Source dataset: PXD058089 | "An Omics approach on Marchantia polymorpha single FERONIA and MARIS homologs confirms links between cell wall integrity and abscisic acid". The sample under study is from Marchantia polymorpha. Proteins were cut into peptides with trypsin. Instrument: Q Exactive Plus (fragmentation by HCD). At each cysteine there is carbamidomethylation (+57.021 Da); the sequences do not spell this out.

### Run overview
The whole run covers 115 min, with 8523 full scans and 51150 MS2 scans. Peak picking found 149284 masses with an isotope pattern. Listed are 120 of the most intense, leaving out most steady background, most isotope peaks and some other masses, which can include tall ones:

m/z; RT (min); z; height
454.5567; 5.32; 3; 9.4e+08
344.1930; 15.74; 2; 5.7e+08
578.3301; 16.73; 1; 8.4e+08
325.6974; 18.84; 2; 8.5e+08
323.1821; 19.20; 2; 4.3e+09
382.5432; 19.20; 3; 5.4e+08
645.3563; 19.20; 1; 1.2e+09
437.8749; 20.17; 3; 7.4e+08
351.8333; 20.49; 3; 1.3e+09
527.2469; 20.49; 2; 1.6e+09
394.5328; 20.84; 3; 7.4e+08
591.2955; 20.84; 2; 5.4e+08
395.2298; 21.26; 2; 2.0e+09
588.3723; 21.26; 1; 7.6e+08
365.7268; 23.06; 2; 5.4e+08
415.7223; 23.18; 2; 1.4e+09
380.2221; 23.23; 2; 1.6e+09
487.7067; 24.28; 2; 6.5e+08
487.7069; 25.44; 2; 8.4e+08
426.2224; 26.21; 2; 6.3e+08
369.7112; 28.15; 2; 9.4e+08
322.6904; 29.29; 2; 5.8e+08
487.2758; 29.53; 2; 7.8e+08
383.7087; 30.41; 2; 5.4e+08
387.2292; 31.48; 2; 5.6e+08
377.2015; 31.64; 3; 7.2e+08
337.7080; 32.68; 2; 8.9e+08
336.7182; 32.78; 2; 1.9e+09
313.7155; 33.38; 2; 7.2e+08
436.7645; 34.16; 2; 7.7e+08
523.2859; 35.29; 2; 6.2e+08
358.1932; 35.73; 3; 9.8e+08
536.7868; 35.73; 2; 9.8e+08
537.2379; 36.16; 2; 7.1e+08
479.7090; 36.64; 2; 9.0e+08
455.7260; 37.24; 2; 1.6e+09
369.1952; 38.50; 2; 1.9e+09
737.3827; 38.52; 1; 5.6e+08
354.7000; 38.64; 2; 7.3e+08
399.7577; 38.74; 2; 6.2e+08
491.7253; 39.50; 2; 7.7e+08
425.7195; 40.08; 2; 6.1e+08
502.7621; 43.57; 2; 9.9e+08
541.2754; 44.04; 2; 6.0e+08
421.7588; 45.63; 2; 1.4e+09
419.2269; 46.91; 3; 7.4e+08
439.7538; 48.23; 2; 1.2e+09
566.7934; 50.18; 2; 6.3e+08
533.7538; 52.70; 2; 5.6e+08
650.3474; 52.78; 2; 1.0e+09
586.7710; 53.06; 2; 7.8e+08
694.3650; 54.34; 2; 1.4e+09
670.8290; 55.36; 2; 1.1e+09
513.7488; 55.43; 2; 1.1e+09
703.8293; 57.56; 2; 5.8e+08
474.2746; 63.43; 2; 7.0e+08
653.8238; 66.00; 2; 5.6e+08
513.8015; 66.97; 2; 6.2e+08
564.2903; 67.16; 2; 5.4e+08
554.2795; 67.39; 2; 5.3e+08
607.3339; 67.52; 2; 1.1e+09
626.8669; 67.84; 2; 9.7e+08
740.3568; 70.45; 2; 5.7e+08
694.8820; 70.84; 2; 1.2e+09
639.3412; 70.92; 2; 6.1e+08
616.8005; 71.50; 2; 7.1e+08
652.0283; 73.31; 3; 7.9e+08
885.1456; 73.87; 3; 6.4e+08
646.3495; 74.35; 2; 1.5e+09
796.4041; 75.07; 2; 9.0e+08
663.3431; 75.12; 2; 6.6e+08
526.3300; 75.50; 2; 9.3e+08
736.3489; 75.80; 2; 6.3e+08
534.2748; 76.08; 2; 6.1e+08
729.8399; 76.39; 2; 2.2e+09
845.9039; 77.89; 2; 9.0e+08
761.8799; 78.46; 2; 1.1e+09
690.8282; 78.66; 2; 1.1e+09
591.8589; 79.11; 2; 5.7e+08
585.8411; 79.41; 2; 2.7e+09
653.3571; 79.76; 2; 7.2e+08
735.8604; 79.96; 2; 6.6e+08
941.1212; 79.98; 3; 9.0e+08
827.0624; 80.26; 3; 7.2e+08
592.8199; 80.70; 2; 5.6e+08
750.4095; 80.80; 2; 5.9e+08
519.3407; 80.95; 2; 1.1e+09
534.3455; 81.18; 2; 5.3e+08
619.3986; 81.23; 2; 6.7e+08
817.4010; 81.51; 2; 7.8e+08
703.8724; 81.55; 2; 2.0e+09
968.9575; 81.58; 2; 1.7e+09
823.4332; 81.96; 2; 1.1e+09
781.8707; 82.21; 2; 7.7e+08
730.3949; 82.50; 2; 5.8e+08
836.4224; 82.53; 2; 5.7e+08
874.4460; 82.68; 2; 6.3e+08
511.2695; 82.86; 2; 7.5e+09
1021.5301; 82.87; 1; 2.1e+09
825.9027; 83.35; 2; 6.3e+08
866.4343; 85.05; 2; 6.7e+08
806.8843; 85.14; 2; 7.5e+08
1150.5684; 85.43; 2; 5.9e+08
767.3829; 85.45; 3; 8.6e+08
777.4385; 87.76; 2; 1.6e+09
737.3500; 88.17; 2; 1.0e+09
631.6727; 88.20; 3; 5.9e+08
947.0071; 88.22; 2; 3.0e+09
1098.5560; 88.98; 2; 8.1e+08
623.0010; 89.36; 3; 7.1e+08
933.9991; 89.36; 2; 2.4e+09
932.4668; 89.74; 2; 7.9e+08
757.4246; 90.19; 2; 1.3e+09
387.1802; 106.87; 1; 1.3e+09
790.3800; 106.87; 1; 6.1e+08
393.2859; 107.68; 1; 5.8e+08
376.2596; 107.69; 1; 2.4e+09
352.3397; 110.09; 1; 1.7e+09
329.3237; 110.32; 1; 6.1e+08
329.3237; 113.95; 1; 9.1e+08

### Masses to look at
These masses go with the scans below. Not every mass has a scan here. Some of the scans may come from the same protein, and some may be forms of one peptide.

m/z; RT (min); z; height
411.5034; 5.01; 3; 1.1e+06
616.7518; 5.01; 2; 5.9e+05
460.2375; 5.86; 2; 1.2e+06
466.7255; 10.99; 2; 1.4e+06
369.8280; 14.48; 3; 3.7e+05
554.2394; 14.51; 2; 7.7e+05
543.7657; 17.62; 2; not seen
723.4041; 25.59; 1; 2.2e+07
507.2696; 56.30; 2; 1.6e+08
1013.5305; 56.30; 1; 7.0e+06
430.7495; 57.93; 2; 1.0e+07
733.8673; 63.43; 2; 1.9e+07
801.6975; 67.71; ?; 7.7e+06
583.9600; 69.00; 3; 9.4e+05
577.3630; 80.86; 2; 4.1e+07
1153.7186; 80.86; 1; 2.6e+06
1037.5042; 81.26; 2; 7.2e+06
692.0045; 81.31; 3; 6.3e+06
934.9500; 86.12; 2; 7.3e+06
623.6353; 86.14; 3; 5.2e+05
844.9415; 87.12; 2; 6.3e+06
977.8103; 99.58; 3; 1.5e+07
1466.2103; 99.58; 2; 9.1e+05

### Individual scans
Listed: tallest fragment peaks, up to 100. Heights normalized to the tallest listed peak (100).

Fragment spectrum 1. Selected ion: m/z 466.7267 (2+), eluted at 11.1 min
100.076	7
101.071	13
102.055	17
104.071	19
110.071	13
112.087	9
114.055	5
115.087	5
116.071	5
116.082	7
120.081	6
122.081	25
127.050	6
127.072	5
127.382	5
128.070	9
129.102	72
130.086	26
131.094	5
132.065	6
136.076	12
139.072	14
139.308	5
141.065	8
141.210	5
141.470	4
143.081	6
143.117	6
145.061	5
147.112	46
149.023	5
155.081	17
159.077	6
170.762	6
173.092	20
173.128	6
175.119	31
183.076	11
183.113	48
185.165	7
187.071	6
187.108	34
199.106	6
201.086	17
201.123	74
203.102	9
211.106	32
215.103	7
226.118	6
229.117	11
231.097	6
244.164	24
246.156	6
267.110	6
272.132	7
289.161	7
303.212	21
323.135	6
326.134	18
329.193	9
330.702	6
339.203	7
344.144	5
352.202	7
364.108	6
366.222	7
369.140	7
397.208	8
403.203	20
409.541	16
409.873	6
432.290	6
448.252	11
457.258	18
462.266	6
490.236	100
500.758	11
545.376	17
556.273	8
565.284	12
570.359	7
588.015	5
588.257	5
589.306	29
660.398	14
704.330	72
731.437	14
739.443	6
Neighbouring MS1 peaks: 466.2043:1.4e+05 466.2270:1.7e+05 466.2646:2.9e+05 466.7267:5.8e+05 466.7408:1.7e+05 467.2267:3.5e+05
Leading candidate: EVDVSNNR, very strong
Protein: 40S ribosomal protein S7 (AXG93_1175s1600, A0A176VMJ0)
Fragment assignments: 175.119: y1; 289.161: y2; 403.203: y3; 490.236: y4; 589.306: y5; 704.330: y6; 229.117: b2; 344.144: b3; 272.132: y2-NH3; 211.106: b2-H2O; 326.134: b3-H2O; 102.055: a1; 201.123: a2; 112.087: immonium R-NH3

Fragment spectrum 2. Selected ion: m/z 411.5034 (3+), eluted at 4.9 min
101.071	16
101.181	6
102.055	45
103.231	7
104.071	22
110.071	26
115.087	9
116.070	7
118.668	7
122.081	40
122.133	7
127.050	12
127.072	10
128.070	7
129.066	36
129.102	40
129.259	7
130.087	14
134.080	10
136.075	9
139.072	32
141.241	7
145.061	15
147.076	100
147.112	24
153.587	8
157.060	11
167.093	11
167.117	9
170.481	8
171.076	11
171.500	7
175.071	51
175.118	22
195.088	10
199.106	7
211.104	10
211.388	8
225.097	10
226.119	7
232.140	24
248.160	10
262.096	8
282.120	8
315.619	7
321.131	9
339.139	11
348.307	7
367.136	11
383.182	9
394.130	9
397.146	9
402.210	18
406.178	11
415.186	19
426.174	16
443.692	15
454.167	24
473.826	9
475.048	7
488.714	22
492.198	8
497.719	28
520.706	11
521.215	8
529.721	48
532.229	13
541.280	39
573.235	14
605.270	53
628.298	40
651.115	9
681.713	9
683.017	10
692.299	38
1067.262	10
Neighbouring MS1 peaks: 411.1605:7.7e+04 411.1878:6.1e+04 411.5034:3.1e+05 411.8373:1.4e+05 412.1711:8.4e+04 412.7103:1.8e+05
Leading candidate: SSGDGHSPM[+15.9949]EGR, very strong
Protein: 40S ribosomal protein S7 (AXG93_1175s1600, A0A176VMJ0)
Fragment assignments: 175.118: y1; 232.140: y2; 605.270: y5; 692.299: y6; 415.186: y7(2+); 443.692: y8(2+); 529.721: y10(2+); 573.235: y11(2+); 175.071: b2; 406.178: y7-H2O(2+); 492.198: y9-H2O(2+); 497.719: y10-CH4SO(2+); 520.706: y10-H2O(2+); 521.215: y10-NH3(2+); 157.060: b2-H2O; 262.096: b6-H2O(2+); 147.076: a2; 282.120: int GHS; 367.136: int GDGH; 397.146: int DGHS; 102.055: immonium E; 110.071: immonium H

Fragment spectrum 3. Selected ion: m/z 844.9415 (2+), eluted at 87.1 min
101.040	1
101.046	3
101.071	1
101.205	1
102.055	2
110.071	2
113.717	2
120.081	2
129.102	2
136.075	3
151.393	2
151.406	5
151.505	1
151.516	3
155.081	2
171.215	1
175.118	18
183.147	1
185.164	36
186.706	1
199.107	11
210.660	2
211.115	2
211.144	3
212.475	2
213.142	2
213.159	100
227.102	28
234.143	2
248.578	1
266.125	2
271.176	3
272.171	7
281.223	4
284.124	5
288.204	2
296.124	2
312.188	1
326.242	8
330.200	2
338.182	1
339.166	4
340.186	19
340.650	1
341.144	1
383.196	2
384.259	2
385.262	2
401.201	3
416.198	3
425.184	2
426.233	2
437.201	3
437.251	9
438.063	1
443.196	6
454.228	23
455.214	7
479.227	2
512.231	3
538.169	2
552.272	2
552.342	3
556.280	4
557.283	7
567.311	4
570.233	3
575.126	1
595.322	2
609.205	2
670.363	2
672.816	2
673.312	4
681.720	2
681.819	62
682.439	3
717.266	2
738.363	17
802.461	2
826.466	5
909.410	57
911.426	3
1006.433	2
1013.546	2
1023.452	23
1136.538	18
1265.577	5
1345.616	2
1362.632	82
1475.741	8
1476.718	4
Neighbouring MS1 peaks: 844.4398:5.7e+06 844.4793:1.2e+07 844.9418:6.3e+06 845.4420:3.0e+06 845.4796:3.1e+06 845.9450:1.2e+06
Leading candidate: IVIPELNPEMDVYR isolated at M+1, very strong
Protein: adenylate kinase (Mp_1g29550, A0AAF6AVL1)
Fragment assignments: 175.118: y1; 338.182: y2; 437.251: y3; 552.272: y4; 909.410: y7; 455.214: y7(2+); 1023.452: y8; 512.231: y8(2+); 1136.538: y9; 1265.577: y10; 1362.632: y11; 681.819: y11(2+); 738.363: y12(2+); 213.159: b2; 326.242: b3; 552.342: b5; 1006.433: y8-NH3; 1345.616: y11-NH3; 672.816: y11-H2O(2+); 673.312: y11-NH3(2+); 185.164: a2; 183.147: int IP-CO; 199.107: int PE-CO; 211.144: int IP; 227.102: int PE; 340.186: int IPE; 341.144: int NPE; 454.228: int PELN; 102.055: immonium E; 136.075: immonium Y

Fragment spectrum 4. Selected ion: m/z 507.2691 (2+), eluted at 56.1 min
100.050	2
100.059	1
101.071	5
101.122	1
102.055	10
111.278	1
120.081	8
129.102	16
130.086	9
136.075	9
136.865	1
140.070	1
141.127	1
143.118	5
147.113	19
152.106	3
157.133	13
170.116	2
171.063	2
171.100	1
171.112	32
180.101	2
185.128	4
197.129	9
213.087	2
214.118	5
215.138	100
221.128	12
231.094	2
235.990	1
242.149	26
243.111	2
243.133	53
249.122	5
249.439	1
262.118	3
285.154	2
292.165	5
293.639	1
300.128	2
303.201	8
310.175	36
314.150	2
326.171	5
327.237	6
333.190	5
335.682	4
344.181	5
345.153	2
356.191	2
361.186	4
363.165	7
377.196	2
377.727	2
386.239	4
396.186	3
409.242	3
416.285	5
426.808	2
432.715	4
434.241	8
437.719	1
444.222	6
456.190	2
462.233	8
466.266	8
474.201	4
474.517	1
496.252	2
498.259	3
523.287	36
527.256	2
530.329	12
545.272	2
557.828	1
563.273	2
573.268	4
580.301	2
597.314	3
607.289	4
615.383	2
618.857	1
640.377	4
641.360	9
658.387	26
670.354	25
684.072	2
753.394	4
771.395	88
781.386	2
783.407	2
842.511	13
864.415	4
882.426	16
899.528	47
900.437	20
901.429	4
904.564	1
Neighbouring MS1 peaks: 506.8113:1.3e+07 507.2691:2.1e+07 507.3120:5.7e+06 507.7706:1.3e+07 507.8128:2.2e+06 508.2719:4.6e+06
Leading candidate: LETFGGVYK, very strong
Protein: 40S ribosomal protein S7 (AXG93_1175s1600, A0A176VMJ0)
Fragment assignments: 147.113: y1; 310.175: y2; 409.242: y3; 466.266: y4; 523.287: y5; 670.354: y6; 335.682: y6(2+); 771.395: y7; 900.437: y8; 243.133: b2; 344.181: b3; 129.102: y1-H2O; 130.086: y1-NH3; 292.165: y2-H2O; 753.394: y7-H2O; 377.196: y7-H2O(2+); 882.426: y8-H2O; 326.171: b3-H2O; 215.138: a2; 498.259: p-H2O(2+); 214.118: int GGV; 221.128: int TF-CO; 249.122: int TF; 262.118: int FGG; 361.186: int FGGV; 363.165: int TFGG; 102.055: immonium E; 120.081: immonium F; 136.075: immonium Y
Another precursor seems to contribute: IGAIQNLGVK (2+), giving 171.112: b2; 242.149: b3; 303.201: y3; 416.285: y4; 530.329: y5; 658.387: y6; 842.511: y8; 899.528: y9

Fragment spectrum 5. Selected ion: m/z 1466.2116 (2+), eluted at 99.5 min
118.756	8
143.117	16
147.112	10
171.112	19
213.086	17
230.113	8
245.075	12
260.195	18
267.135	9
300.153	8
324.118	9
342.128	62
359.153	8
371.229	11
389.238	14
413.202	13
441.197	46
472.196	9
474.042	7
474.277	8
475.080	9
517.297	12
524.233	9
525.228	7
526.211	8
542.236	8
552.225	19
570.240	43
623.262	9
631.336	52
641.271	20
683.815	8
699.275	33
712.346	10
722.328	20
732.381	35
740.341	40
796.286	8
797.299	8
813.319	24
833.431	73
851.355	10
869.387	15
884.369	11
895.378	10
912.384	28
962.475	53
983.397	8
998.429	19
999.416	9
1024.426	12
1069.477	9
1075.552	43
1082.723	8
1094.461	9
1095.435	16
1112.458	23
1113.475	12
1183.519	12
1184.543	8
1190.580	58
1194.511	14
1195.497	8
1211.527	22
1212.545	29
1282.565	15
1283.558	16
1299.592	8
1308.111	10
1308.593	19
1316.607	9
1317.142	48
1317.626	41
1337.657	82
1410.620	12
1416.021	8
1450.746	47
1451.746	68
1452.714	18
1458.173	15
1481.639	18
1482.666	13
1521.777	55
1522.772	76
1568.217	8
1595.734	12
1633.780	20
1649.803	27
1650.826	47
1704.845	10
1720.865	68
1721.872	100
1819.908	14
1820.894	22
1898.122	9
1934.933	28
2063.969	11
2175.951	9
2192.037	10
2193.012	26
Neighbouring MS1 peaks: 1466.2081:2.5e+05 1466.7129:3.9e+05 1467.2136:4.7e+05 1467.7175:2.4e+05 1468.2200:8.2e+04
Leading candidate: GLEPDEVEENVAQALFDLETTNQELK, very strong
Protein: 40S ribosomal protein S7 (AXG93_1175s1600, A0A176VMJ0)
Fragment assignments: 147.112: y1; 260.195: y2; 389.238: y3; 517.297: y4; 631.336: y5; 732.381: y6; 833.431: y7; 962.475: y8; 1075.552: y9; 1190.580: y10; 1337.657: y11; 1450.746: y12; 1521.777: y13; 1649.803: y14; 1720.865: y15; 1819.908: y16; 2192.037: y19; 1316.607: y23(2+); 171.112: b2; 300.153: b3; 641.271: b6; 740.341: b7; 869.387: b8; 998.429: b9; 1112.458: b10; 1211.527: b11; 1282.565: b12; 1410.620: b13; 1481.639: b14; 371.229: y3-H2O; 1308.111: y23-NH3(2+); 623.262: b6-H2O; 722.328: b7-H2O; 1094.461: b10-H2O; 1095.435: b10-NH3; 1194.511: b11-NH3; 143.117: a2; 712.346: a7; 213.086: int PD; 245.075: int DE; 324.118: int EPD-H2O; 342.128: int EPD; 441.197: int PDEV; 570.240: int PDEVE; 699.275: int PDEVEE; 1283.558: b12 M+1; 1451.746: y12 M+1; 1522.772: y13 M+1; 1721.872: y15 M+1

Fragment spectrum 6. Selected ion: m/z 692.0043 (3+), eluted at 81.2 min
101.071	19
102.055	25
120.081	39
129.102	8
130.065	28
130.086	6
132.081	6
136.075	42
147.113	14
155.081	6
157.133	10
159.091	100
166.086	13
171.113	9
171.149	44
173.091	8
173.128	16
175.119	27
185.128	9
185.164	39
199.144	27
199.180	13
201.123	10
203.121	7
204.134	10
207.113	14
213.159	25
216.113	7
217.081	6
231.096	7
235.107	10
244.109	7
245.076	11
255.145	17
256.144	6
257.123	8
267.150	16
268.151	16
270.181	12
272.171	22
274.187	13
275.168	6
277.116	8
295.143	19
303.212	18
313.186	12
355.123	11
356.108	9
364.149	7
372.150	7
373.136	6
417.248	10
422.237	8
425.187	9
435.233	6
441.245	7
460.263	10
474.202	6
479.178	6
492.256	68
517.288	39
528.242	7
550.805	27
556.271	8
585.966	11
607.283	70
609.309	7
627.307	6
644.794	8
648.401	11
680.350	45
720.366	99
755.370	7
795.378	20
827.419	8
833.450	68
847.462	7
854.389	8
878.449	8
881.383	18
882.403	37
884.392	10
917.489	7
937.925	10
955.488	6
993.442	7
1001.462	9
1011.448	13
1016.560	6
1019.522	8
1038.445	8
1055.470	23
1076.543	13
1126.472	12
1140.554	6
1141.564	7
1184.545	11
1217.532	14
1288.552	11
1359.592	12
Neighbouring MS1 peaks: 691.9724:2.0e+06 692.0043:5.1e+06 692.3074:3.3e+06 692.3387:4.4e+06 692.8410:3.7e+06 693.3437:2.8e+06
Leading candidate: LAQQDAQENGWLLDGYPR, very strong
Protein: adenylate kinase (Mp_1g29550, A0AAF6AVL1)
Fragment assignments: 175.119: y1; 272.171: y2; 435.233: y3; 492.256: y4; 607.283: y5; 720.366: y6; 833.450: y7; 1019.522: y8; 1076.543: y9; 185.128: b2; 313.186: b3; 441.245: b4; 556.271: b5; 627.307: b6; 755.370: b7; 1055.470: b10; 255.145: y2-NH3; 295.143: y5-H2O(2+); 1038.445: b10-NH3; 157.133: a2; 372.150: int QQD; 101.071: immonium Q; 102.055: immonium E; 136.075: immonium Y; 159.091: immonium W
Another precursor seems to contribute: IVSFEDQEDESDYGWVR (3+), giving 213.159: b2; 274.187: y2; 460.263: y3; 517.288: y4; 680.350: y5; 795.378: y6; 882.403: y7; 1011.448: y8; 1126.472: y9

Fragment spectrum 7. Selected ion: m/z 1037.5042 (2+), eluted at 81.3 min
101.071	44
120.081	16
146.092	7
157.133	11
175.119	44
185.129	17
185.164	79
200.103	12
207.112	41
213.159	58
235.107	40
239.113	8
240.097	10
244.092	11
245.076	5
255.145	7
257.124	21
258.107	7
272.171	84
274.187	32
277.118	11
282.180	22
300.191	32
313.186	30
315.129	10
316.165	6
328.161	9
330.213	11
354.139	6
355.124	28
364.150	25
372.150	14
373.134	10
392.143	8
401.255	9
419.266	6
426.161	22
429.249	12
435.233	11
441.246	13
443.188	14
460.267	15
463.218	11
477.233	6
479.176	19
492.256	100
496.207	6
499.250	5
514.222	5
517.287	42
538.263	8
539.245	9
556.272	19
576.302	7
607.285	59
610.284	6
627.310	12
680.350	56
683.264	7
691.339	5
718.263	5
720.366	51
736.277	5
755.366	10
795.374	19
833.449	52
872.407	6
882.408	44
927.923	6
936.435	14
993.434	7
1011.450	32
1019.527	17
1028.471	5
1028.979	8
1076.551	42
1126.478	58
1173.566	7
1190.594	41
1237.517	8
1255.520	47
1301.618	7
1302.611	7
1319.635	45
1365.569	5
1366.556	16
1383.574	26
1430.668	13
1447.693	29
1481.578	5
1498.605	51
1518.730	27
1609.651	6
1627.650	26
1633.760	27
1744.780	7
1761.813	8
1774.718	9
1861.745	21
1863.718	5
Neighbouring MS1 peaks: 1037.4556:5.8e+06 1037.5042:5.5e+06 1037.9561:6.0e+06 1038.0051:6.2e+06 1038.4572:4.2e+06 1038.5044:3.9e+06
Same neutral mass as scan 6, at another charge and at about the same time. Recurring here: scan 6's y2, y3, y4, y5, y6, y7, y8 and y9.
Leading candidate: LAQQDAQENGWLLDGYPR, very strong
Protein: adenylate kinase (Mp_1g29550, A0AAF6AVL1)
Fragment assignments: 175.119: y1; 272.171: y2; 435.233: y3; 492.256: y4; 607.285: y5; 720.366: y6; 833.449: y7; 1019.527: y8; 1076.551: y9; 1190.594: y10; 1319.635: y11; 1447.693: y12; 1518.730: y13; 1633.760: y14; 1761.813: y15; 185.129: b2; 313.186: b3; 441.246: b4; 556.272: b5; 627.310: b6; 755.366: b7; 255.145: y2-NH3; 1173.566: y10-NH3; 1301.618: y11-H2O; 1302.611: y11-NH3; 1430.668: y12-NH3; 1744.780: y15-NH3; 872.407: y15-H2O(2+); 936.435: y16-H2O(2+); 538.263: b5-H2O; 539.245: b5-NH3; 610.284: b6-NH3; 157.133: a2; 1028.979: p-NH3(2+); 200.103: int AQ; 240.097: int QE-H2O; 244.092: int QD; 257.124: int QQ; 258.107: int QE; 315.129: int QDA; 328.161: int AQQ; 372.150: int QQD; 443.188: int AQQD; 101.071: immonium Q
Another precursor seems to contribute: IVSFEDQEDESDYGWVR (2+), giving 213.159: b2; 274.187: y2; 300.191: b3; 460.267: y3; 517.287: y4; 576.302: b5; 680.350: y5; 795.374: y6; 882.408: y7; 1011.450: y8; 1126.478: y9; 1255.520: y10; 1383.574: y11; 1498.605: y12; 1627.650: y13; 1774.718: y14; 1861.745: y15

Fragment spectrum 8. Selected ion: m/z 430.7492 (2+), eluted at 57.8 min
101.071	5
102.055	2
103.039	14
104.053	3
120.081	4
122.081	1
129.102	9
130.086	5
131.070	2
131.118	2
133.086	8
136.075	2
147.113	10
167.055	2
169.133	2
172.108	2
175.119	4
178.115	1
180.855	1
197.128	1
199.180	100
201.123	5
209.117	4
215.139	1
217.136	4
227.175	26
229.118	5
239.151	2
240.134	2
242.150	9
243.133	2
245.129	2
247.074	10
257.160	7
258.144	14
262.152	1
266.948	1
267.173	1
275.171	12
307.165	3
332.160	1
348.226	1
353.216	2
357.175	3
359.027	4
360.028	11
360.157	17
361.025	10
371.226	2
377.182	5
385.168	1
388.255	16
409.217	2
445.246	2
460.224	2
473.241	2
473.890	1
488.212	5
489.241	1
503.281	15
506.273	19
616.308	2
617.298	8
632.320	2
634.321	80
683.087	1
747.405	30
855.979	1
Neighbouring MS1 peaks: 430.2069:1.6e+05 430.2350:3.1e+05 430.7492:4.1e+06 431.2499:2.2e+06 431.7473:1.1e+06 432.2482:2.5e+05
Leading candidate: LLMDLQK, very strong
Protein: adenylate kinase (Mp_1g29550, A0AAF6AVL1)
Fragment assignments: 147.113: y1; 275.171: y2; 388.255: y3; 503.281: y4; 634.321: y5; 747.405: y6; 227.175: b2; 473.241: b4; 129.102: y1-H2O; 130.086: y1-NH3; 257.160: y2-H2O; 258.144: y2-NH3; 371.226: y3-NH3; 616.308: y5-H2O; 617.298: y5-NH3; 199.180: a2; 445.246: a4; 201.123: int DL-CO; 217.136: int LM-CO; 229.118: int DL; 242.150: int LQ; 245.129: int LM; 247.074: int MD; 357.175: int DLQ; 360.157: int LMD; 488.212: int MDLQ; 101.071: immonium Q; 104.053: immonium M

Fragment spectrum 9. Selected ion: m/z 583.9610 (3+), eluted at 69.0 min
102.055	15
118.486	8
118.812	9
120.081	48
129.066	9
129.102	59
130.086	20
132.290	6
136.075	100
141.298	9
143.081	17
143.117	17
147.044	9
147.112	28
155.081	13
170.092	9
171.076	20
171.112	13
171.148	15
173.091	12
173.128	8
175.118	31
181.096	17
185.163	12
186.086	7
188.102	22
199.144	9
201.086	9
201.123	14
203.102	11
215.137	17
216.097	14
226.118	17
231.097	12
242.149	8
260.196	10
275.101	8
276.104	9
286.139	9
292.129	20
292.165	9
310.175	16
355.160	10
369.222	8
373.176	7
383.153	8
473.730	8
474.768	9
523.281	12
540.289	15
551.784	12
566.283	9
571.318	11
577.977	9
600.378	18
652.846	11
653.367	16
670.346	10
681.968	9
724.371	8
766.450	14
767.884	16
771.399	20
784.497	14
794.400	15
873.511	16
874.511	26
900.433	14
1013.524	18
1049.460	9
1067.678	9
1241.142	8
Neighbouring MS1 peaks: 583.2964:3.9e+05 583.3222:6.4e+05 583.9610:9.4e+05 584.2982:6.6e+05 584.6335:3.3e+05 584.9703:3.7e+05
Compared with scan 4, the neutral mass is about 736.34 Da heavier. Shared peaks include that scan's y1, y2, y5, y6, y7 and y8.
Leading candidate: NTTEYKLETFGGVYK, very strong
Protein: 40S ribosomal protein S7 (AXG93_1175s1600, A0A176VMJ0)
Fragment assignments: 147.112: y1; 310.175: y2; 523.281: y5; 670.346: y6; 771.399: y7; 900.433: y8; 1013.524: y9; 571.318: y10(2+); 652.846: y11(2+); 767.884: y13(2+); 216.097: b2; 129.102: y1-H2O; 130.086: y1-NH3; 292.165: y2-H2O; 188.102: a2; 102.055: immonium E; 120.081: immonium F; 136.075: immonium Y

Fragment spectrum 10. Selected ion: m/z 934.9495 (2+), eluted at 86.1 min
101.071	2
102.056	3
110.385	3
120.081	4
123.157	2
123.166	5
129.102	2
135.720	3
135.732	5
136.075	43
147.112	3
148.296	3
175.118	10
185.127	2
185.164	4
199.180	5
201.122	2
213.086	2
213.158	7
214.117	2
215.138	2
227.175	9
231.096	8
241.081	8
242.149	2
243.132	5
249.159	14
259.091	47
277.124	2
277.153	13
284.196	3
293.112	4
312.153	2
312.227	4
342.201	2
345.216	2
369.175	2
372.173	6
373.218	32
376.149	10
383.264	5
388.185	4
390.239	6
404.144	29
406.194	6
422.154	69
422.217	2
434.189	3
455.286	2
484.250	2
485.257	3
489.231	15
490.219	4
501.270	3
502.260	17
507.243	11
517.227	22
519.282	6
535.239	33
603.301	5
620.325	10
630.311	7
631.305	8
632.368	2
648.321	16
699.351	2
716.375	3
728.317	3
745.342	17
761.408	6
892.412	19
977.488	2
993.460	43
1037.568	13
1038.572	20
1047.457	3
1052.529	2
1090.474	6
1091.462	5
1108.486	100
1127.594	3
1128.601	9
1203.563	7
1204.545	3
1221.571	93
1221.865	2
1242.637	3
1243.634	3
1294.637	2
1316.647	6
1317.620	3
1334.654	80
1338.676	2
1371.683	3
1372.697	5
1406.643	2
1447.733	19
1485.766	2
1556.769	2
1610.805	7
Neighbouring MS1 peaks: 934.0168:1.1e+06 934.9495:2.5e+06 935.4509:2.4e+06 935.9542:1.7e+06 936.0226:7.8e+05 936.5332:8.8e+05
Leading candidate: EEYILLDTFNEEPTR, very strong
Protein: adenylate kinase (Mp_1g29550, A0AAF6AVL1)
Fragment assignments: 175.118: y1; 373.218: y3; 502.260: y4; 631.305: y5; 745.342: y6; 892.412: y7; 993.460: y8; 1108.486: y9; 1221.571: y10; 1334.654: y11; 1447.733: y12; 1610.805: y13; 259.091: b2; 422.154: b3; 535.239: b4; 648.321: b5; 761.408: b6; 977.488: b8; 484.250: y4-H2O; 728.317: y6-NH3; 1090.474: y9-H2O; 1091.462: y9-NH3; 1203.563: y10-H2O; 1204.545: y10-NH3; 1316.647: y11-H2O; 1317.620: y11-NH3; 241.081: b2-H2O; 404.144: b3-H2O; 517.227: b4-H2O; 630.311: b5-H2O; 102.056: a1; 231.096: a2; 507.243: a4; 620.325: a5; 199.180: int IL-CO; 227.175: int IL; 249.159: int YI-CO; 277.153: int YI; 293.112: int EY; 342.201: int LLD; 388.185: int EYI-H2O; 390.239: int YIL; 406.194: int EYI; 455.286: int ILLD; 519.282: int EYIL; 120.081: immonium F; 136.075: immonium Y

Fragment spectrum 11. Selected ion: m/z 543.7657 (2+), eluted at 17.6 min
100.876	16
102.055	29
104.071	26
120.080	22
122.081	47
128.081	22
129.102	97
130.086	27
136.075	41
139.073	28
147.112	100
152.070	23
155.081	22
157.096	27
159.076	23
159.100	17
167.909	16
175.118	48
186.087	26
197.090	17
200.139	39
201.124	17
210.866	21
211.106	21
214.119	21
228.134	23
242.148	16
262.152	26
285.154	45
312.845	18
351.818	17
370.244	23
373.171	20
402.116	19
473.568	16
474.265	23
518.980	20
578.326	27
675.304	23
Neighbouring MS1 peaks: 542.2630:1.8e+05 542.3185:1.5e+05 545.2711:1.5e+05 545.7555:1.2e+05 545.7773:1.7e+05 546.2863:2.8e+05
Leading candidate: none found

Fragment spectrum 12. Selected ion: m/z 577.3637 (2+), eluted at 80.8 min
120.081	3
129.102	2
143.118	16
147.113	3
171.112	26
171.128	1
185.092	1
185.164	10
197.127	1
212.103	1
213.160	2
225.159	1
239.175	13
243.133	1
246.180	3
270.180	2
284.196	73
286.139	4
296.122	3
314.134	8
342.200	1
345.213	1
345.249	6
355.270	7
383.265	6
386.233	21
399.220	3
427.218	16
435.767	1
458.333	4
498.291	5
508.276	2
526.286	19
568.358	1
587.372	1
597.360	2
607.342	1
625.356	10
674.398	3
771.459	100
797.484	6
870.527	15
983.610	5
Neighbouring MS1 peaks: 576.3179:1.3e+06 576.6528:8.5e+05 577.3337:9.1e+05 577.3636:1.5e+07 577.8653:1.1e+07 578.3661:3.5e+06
Leading candidate: GLLVPSEIVVK, very strong
Protein: adenylate kinase (Mp_1g29550, A0AAF6AVL1)
Fragment assignments: 147.113: y1; 246.180: y2; 345.249: y3; 458.333: y4; 587.372: y5; 771.459: y7; 386.233: y7(2+); 870.527: y8; 435.767: y8(2+); 983.610: y9; 171.112: b2; 284.196: b3; 383.265: b4; 129.102: y1-H2O; 143.118: a2; 355.270: a4; 568.358: p-H2O(2+); 185.092: int PS; 185.164: int LV-CO; 197.127: int VP; 213.160: int LV; 243.133: int EI; 296.122: int PSE-H2O; 314.134: int PSE; 342.200: int EIV; 427.218: int PSEI; 526.286: int PSEIV; 625.356: int PSEIVV

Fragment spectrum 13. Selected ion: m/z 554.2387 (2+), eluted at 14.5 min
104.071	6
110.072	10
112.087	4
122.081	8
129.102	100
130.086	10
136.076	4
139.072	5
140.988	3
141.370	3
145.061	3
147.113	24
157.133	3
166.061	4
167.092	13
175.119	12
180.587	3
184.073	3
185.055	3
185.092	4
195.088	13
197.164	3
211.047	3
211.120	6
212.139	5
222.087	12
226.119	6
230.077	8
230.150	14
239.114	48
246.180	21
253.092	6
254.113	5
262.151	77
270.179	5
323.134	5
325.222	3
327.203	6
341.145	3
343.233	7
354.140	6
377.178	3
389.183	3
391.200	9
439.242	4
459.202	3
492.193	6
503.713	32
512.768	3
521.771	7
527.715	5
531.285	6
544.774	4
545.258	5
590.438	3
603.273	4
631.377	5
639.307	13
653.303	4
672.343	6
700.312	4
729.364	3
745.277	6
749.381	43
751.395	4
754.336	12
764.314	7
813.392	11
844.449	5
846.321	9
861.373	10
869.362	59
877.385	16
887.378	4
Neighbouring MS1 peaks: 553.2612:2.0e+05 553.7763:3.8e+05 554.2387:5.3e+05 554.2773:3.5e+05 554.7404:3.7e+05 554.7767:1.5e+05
Leading candidate: THDDYVDSR, very strong
Protein: 40S ribosomal protein S7 (AXG93_1175s1600, A0A176VMJ0)
Fragment assignments: 175.119: y1; 262.151: y2; 377.178: y3; 639.307: y5; 754.336: y6; 869.362: y7; 503.713: y8(2+); 239.114: b2; 354.140: b3; 846.321: b7; 211.120: a2; 110.072: immonium H; 112.087: immonium R-NH3; 136.076: immonium Y

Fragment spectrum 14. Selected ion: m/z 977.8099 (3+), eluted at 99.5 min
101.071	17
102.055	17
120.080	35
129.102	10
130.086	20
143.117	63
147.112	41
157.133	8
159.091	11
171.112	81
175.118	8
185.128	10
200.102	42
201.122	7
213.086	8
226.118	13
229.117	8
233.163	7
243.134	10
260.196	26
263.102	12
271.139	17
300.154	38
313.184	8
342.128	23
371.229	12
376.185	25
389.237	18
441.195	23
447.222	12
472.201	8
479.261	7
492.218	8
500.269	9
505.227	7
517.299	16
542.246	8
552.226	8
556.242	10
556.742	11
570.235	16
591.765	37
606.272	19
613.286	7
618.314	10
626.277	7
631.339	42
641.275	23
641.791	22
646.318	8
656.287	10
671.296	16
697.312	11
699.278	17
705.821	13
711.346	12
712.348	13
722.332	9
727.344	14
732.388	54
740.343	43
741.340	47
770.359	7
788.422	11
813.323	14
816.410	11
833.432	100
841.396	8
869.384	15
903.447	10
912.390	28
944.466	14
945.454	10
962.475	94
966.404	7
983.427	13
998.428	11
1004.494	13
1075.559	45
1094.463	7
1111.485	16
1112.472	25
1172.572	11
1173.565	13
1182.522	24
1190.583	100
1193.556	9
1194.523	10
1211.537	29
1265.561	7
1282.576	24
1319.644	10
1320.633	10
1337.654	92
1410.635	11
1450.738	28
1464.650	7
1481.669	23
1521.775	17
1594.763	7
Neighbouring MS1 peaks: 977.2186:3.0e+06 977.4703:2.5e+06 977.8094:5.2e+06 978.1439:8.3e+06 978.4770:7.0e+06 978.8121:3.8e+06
The same neutral mass as scan 5, in a different charge state and at about the same time. The peaks in common include scan 5's y6, y7, y8, y9, y10, y11, y12 and y13.
Leading candidate: GLEPDEVEENVAQALFDLETTNQELK, very strong
Protein: 40S ribosomal protein S7 (AXG93_1175s1600, A0A176VMJ0)
Fragment assignments: 147.112: y1; 260.196: y2; 389.237: y3; 517.299: y4; 631.339: y5; 732.388: y6; 833.432: y7; 962.475: y8; 1075.559: y9; 1190.583: y10; 1337.654: y11; 1450.738: y12; 1521.775: y13; 171.112: b2; 300.154: b3; 641.275: b6; 740.343: b7; 869.384: b8; 998.428: b9; 1112.472: b10; 1211.537: b11; 1282.576: b12; 1410.635: b13; 1481.669: b14; 1594.763: b15; 129.102: y1-H2O; 130.086: y1-NH3; 371.229: y3-H2O; 500.269: y4-NH3; 816.410: y7-NH3; 944.466: y8-H2O; 945.454: y8-NH3; 1172.572: y10-H2O; 1173.565: y10-NH3; 1319.644: y11-H2O; 1320.633: y11-NH3; 722.332: b7-H2O; 1094.463: b10-H2O; 1464.650: b14-NH3; 143.117: a2; 712.348: a7; 841.396: a8; 157.133: int AL-CO; 185.128: int AL; 200.102: int AQ; 201.122: int EV-CO; 213.086: int PD; 229.117: int EV; 243.134: int LE; 263.102: int FD; 271.139: int AQA; 313.184: int QAL; 342.128: int EPD; 376.185: int LFD; 441.195: int PDEV; 447.222: int ALFD; 472.201: int VEEN; 505.227: int FDLE; 570.235: int PDEVE; 699.278: int PDEVEE; 101.071: immonium Q; 102.055: immonium E; 120.080: immonium F
Another precursor seems to contribute: M[+15.9949]TPQPGVPAEEAGAAVAAESSTGTWTTVWTDGLTNLDR (4+), giving 175.118: y1; 618.314: y5; 727.344: b7; 788.422: y7; 903.447: y8; 1004.494: y9

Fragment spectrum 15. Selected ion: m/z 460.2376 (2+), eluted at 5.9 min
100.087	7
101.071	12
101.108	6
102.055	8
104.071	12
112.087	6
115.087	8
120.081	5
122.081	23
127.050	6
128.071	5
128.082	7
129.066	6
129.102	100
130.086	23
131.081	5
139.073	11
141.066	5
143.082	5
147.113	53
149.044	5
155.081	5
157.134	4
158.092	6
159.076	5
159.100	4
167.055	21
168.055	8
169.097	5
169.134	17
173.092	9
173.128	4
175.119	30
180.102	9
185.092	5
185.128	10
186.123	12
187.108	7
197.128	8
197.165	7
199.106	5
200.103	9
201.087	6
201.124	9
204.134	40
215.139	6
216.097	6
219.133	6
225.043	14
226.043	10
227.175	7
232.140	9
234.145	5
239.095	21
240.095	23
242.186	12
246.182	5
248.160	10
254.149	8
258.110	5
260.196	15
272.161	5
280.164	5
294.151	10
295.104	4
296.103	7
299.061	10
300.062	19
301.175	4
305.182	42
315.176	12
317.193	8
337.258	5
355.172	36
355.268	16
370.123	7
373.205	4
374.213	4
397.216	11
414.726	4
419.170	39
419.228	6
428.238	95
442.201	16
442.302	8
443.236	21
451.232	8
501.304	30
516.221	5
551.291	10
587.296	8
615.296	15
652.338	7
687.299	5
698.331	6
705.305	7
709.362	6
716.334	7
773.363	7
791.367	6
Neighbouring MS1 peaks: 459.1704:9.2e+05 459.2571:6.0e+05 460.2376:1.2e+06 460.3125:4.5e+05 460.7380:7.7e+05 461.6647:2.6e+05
Leading candidate: RM[+15.9949]DPVTGK, very strong
Protein: adenylate kinase (Mp_1g29550, A0AAF6AVL1)
Fragment assignments: 147.113: y1; 204.134: y2; 305.182: y3; 501.304: y5; 419.170: b3; 516.221: b4; 615.296: b5; 716.334: b6; 773.363: b7; 129.102: y1-H2O; 130.086: y1-NH3; 186.123: y2-H2O; 187.108: y2-NH3; 355.172: b3-CH4SO; 551.291: b5-CH4SO; 652.338: b6-CH4SO; 698.331: b6-H2O; 709.362: b7-CH4SO; 587.296: a5; 428.238: p-CH4SO(2+); 451.232: p-H2O(2+); 101.108: immonium K; 112.087: immonium R-NH3

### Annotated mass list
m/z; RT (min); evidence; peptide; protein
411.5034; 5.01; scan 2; SSGDGHSPM[+15.9949]EGR; 40S ribosomal protein S7 (A0A176VMJ0)
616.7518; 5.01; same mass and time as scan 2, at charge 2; SSGDGHSPM[+15.9949]EGR; 40S ribosomal protein S7 (A0A176VMJ0)
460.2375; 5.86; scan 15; RM[+15.9949]DPVTGK; adenylate kinase (A0AAF6AVL1)
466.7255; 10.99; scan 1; EVDVSNNR; 40S ribosomal protein S7 (A0A176VMJ0)
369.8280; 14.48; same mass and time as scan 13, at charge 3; THDDYVDSR; 40S ribosomal protein S7 (A0A176VMJ0)
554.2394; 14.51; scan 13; THDDYVDSR; 40S ribosomal protein S7 (A0A176VMJ0)
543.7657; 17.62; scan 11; unknown; -
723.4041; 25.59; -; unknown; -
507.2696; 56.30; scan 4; LETFGGVYK; 40S ribosomal protein S7 (A0A176VMJ0)
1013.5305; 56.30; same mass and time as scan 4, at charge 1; LETFGGVYK; 40S ribosomal protein S7 (A0A176VMJ0)
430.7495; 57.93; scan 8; LLMDLQK; adenylate kinase (A0AAF6AVL1)
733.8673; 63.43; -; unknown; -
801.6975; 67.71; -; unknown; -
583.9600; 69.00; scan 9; NTTEYKLETFGGVYK; 40S ribosomal protein S7 (A0A176VMJ0)
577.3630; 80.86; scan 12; GLLVPSEIVVK; adenylate kinase (A0AAF6AVL1)
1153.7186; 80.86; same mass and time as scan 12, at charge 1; GLLVPSEIVVK; adenylate kinase (A0AAF6AVL1)
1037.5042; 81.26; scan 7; LAQQDAQENGWLLDGYPR; adenylate kinase (A0AAF6AVL1)
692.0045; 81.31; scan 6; LAQQDAQENGWLLDGYPR; adenylate kinase (A0AAF6AVL1)
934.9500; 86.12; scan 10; EEYILLDTFNEEPTR; adenylate kinase (A0AAF6AVL1)
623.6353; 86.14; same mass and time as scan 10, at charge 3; EEYILLDTFNEEPTR; adenylate kinase (A0AAF6AVL1)
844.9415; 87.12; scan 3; IVIPELNPEMDVYR isolated at M+1; adenylate kinase (A0AAF6AVL1)
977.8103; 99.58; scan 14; GLEPDEVEENVAQALFDLETTNQELK; 40S ribosomal protein S7 (A0A176VMJ0)
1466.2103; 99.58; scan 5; GLEPDEVEENVAQALFDLETTNQELK; 40S ribosomal protein S7 (A0A176VMJ0)

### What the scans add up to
- Scans 1, 2, 4, 5, 9, 13 and 14: 6 peptides of 40S ribosomal protein S7 (AXG93_1175s1600, A0A176VMJ0). These scans cover residues 141-152, 369-377, 538-563, 576-583 and 686-700 of its 720 residues.
- Scans 3, 6, 7, 8, 10, 12 and 15: 6 peptides of adenylate kinase (Mp_1g29550, A0AAF6AVL1). These scans cover residues 154-164, 170-187, 223-230, 300-306, 372-385 and 570-584 of its 615 residues.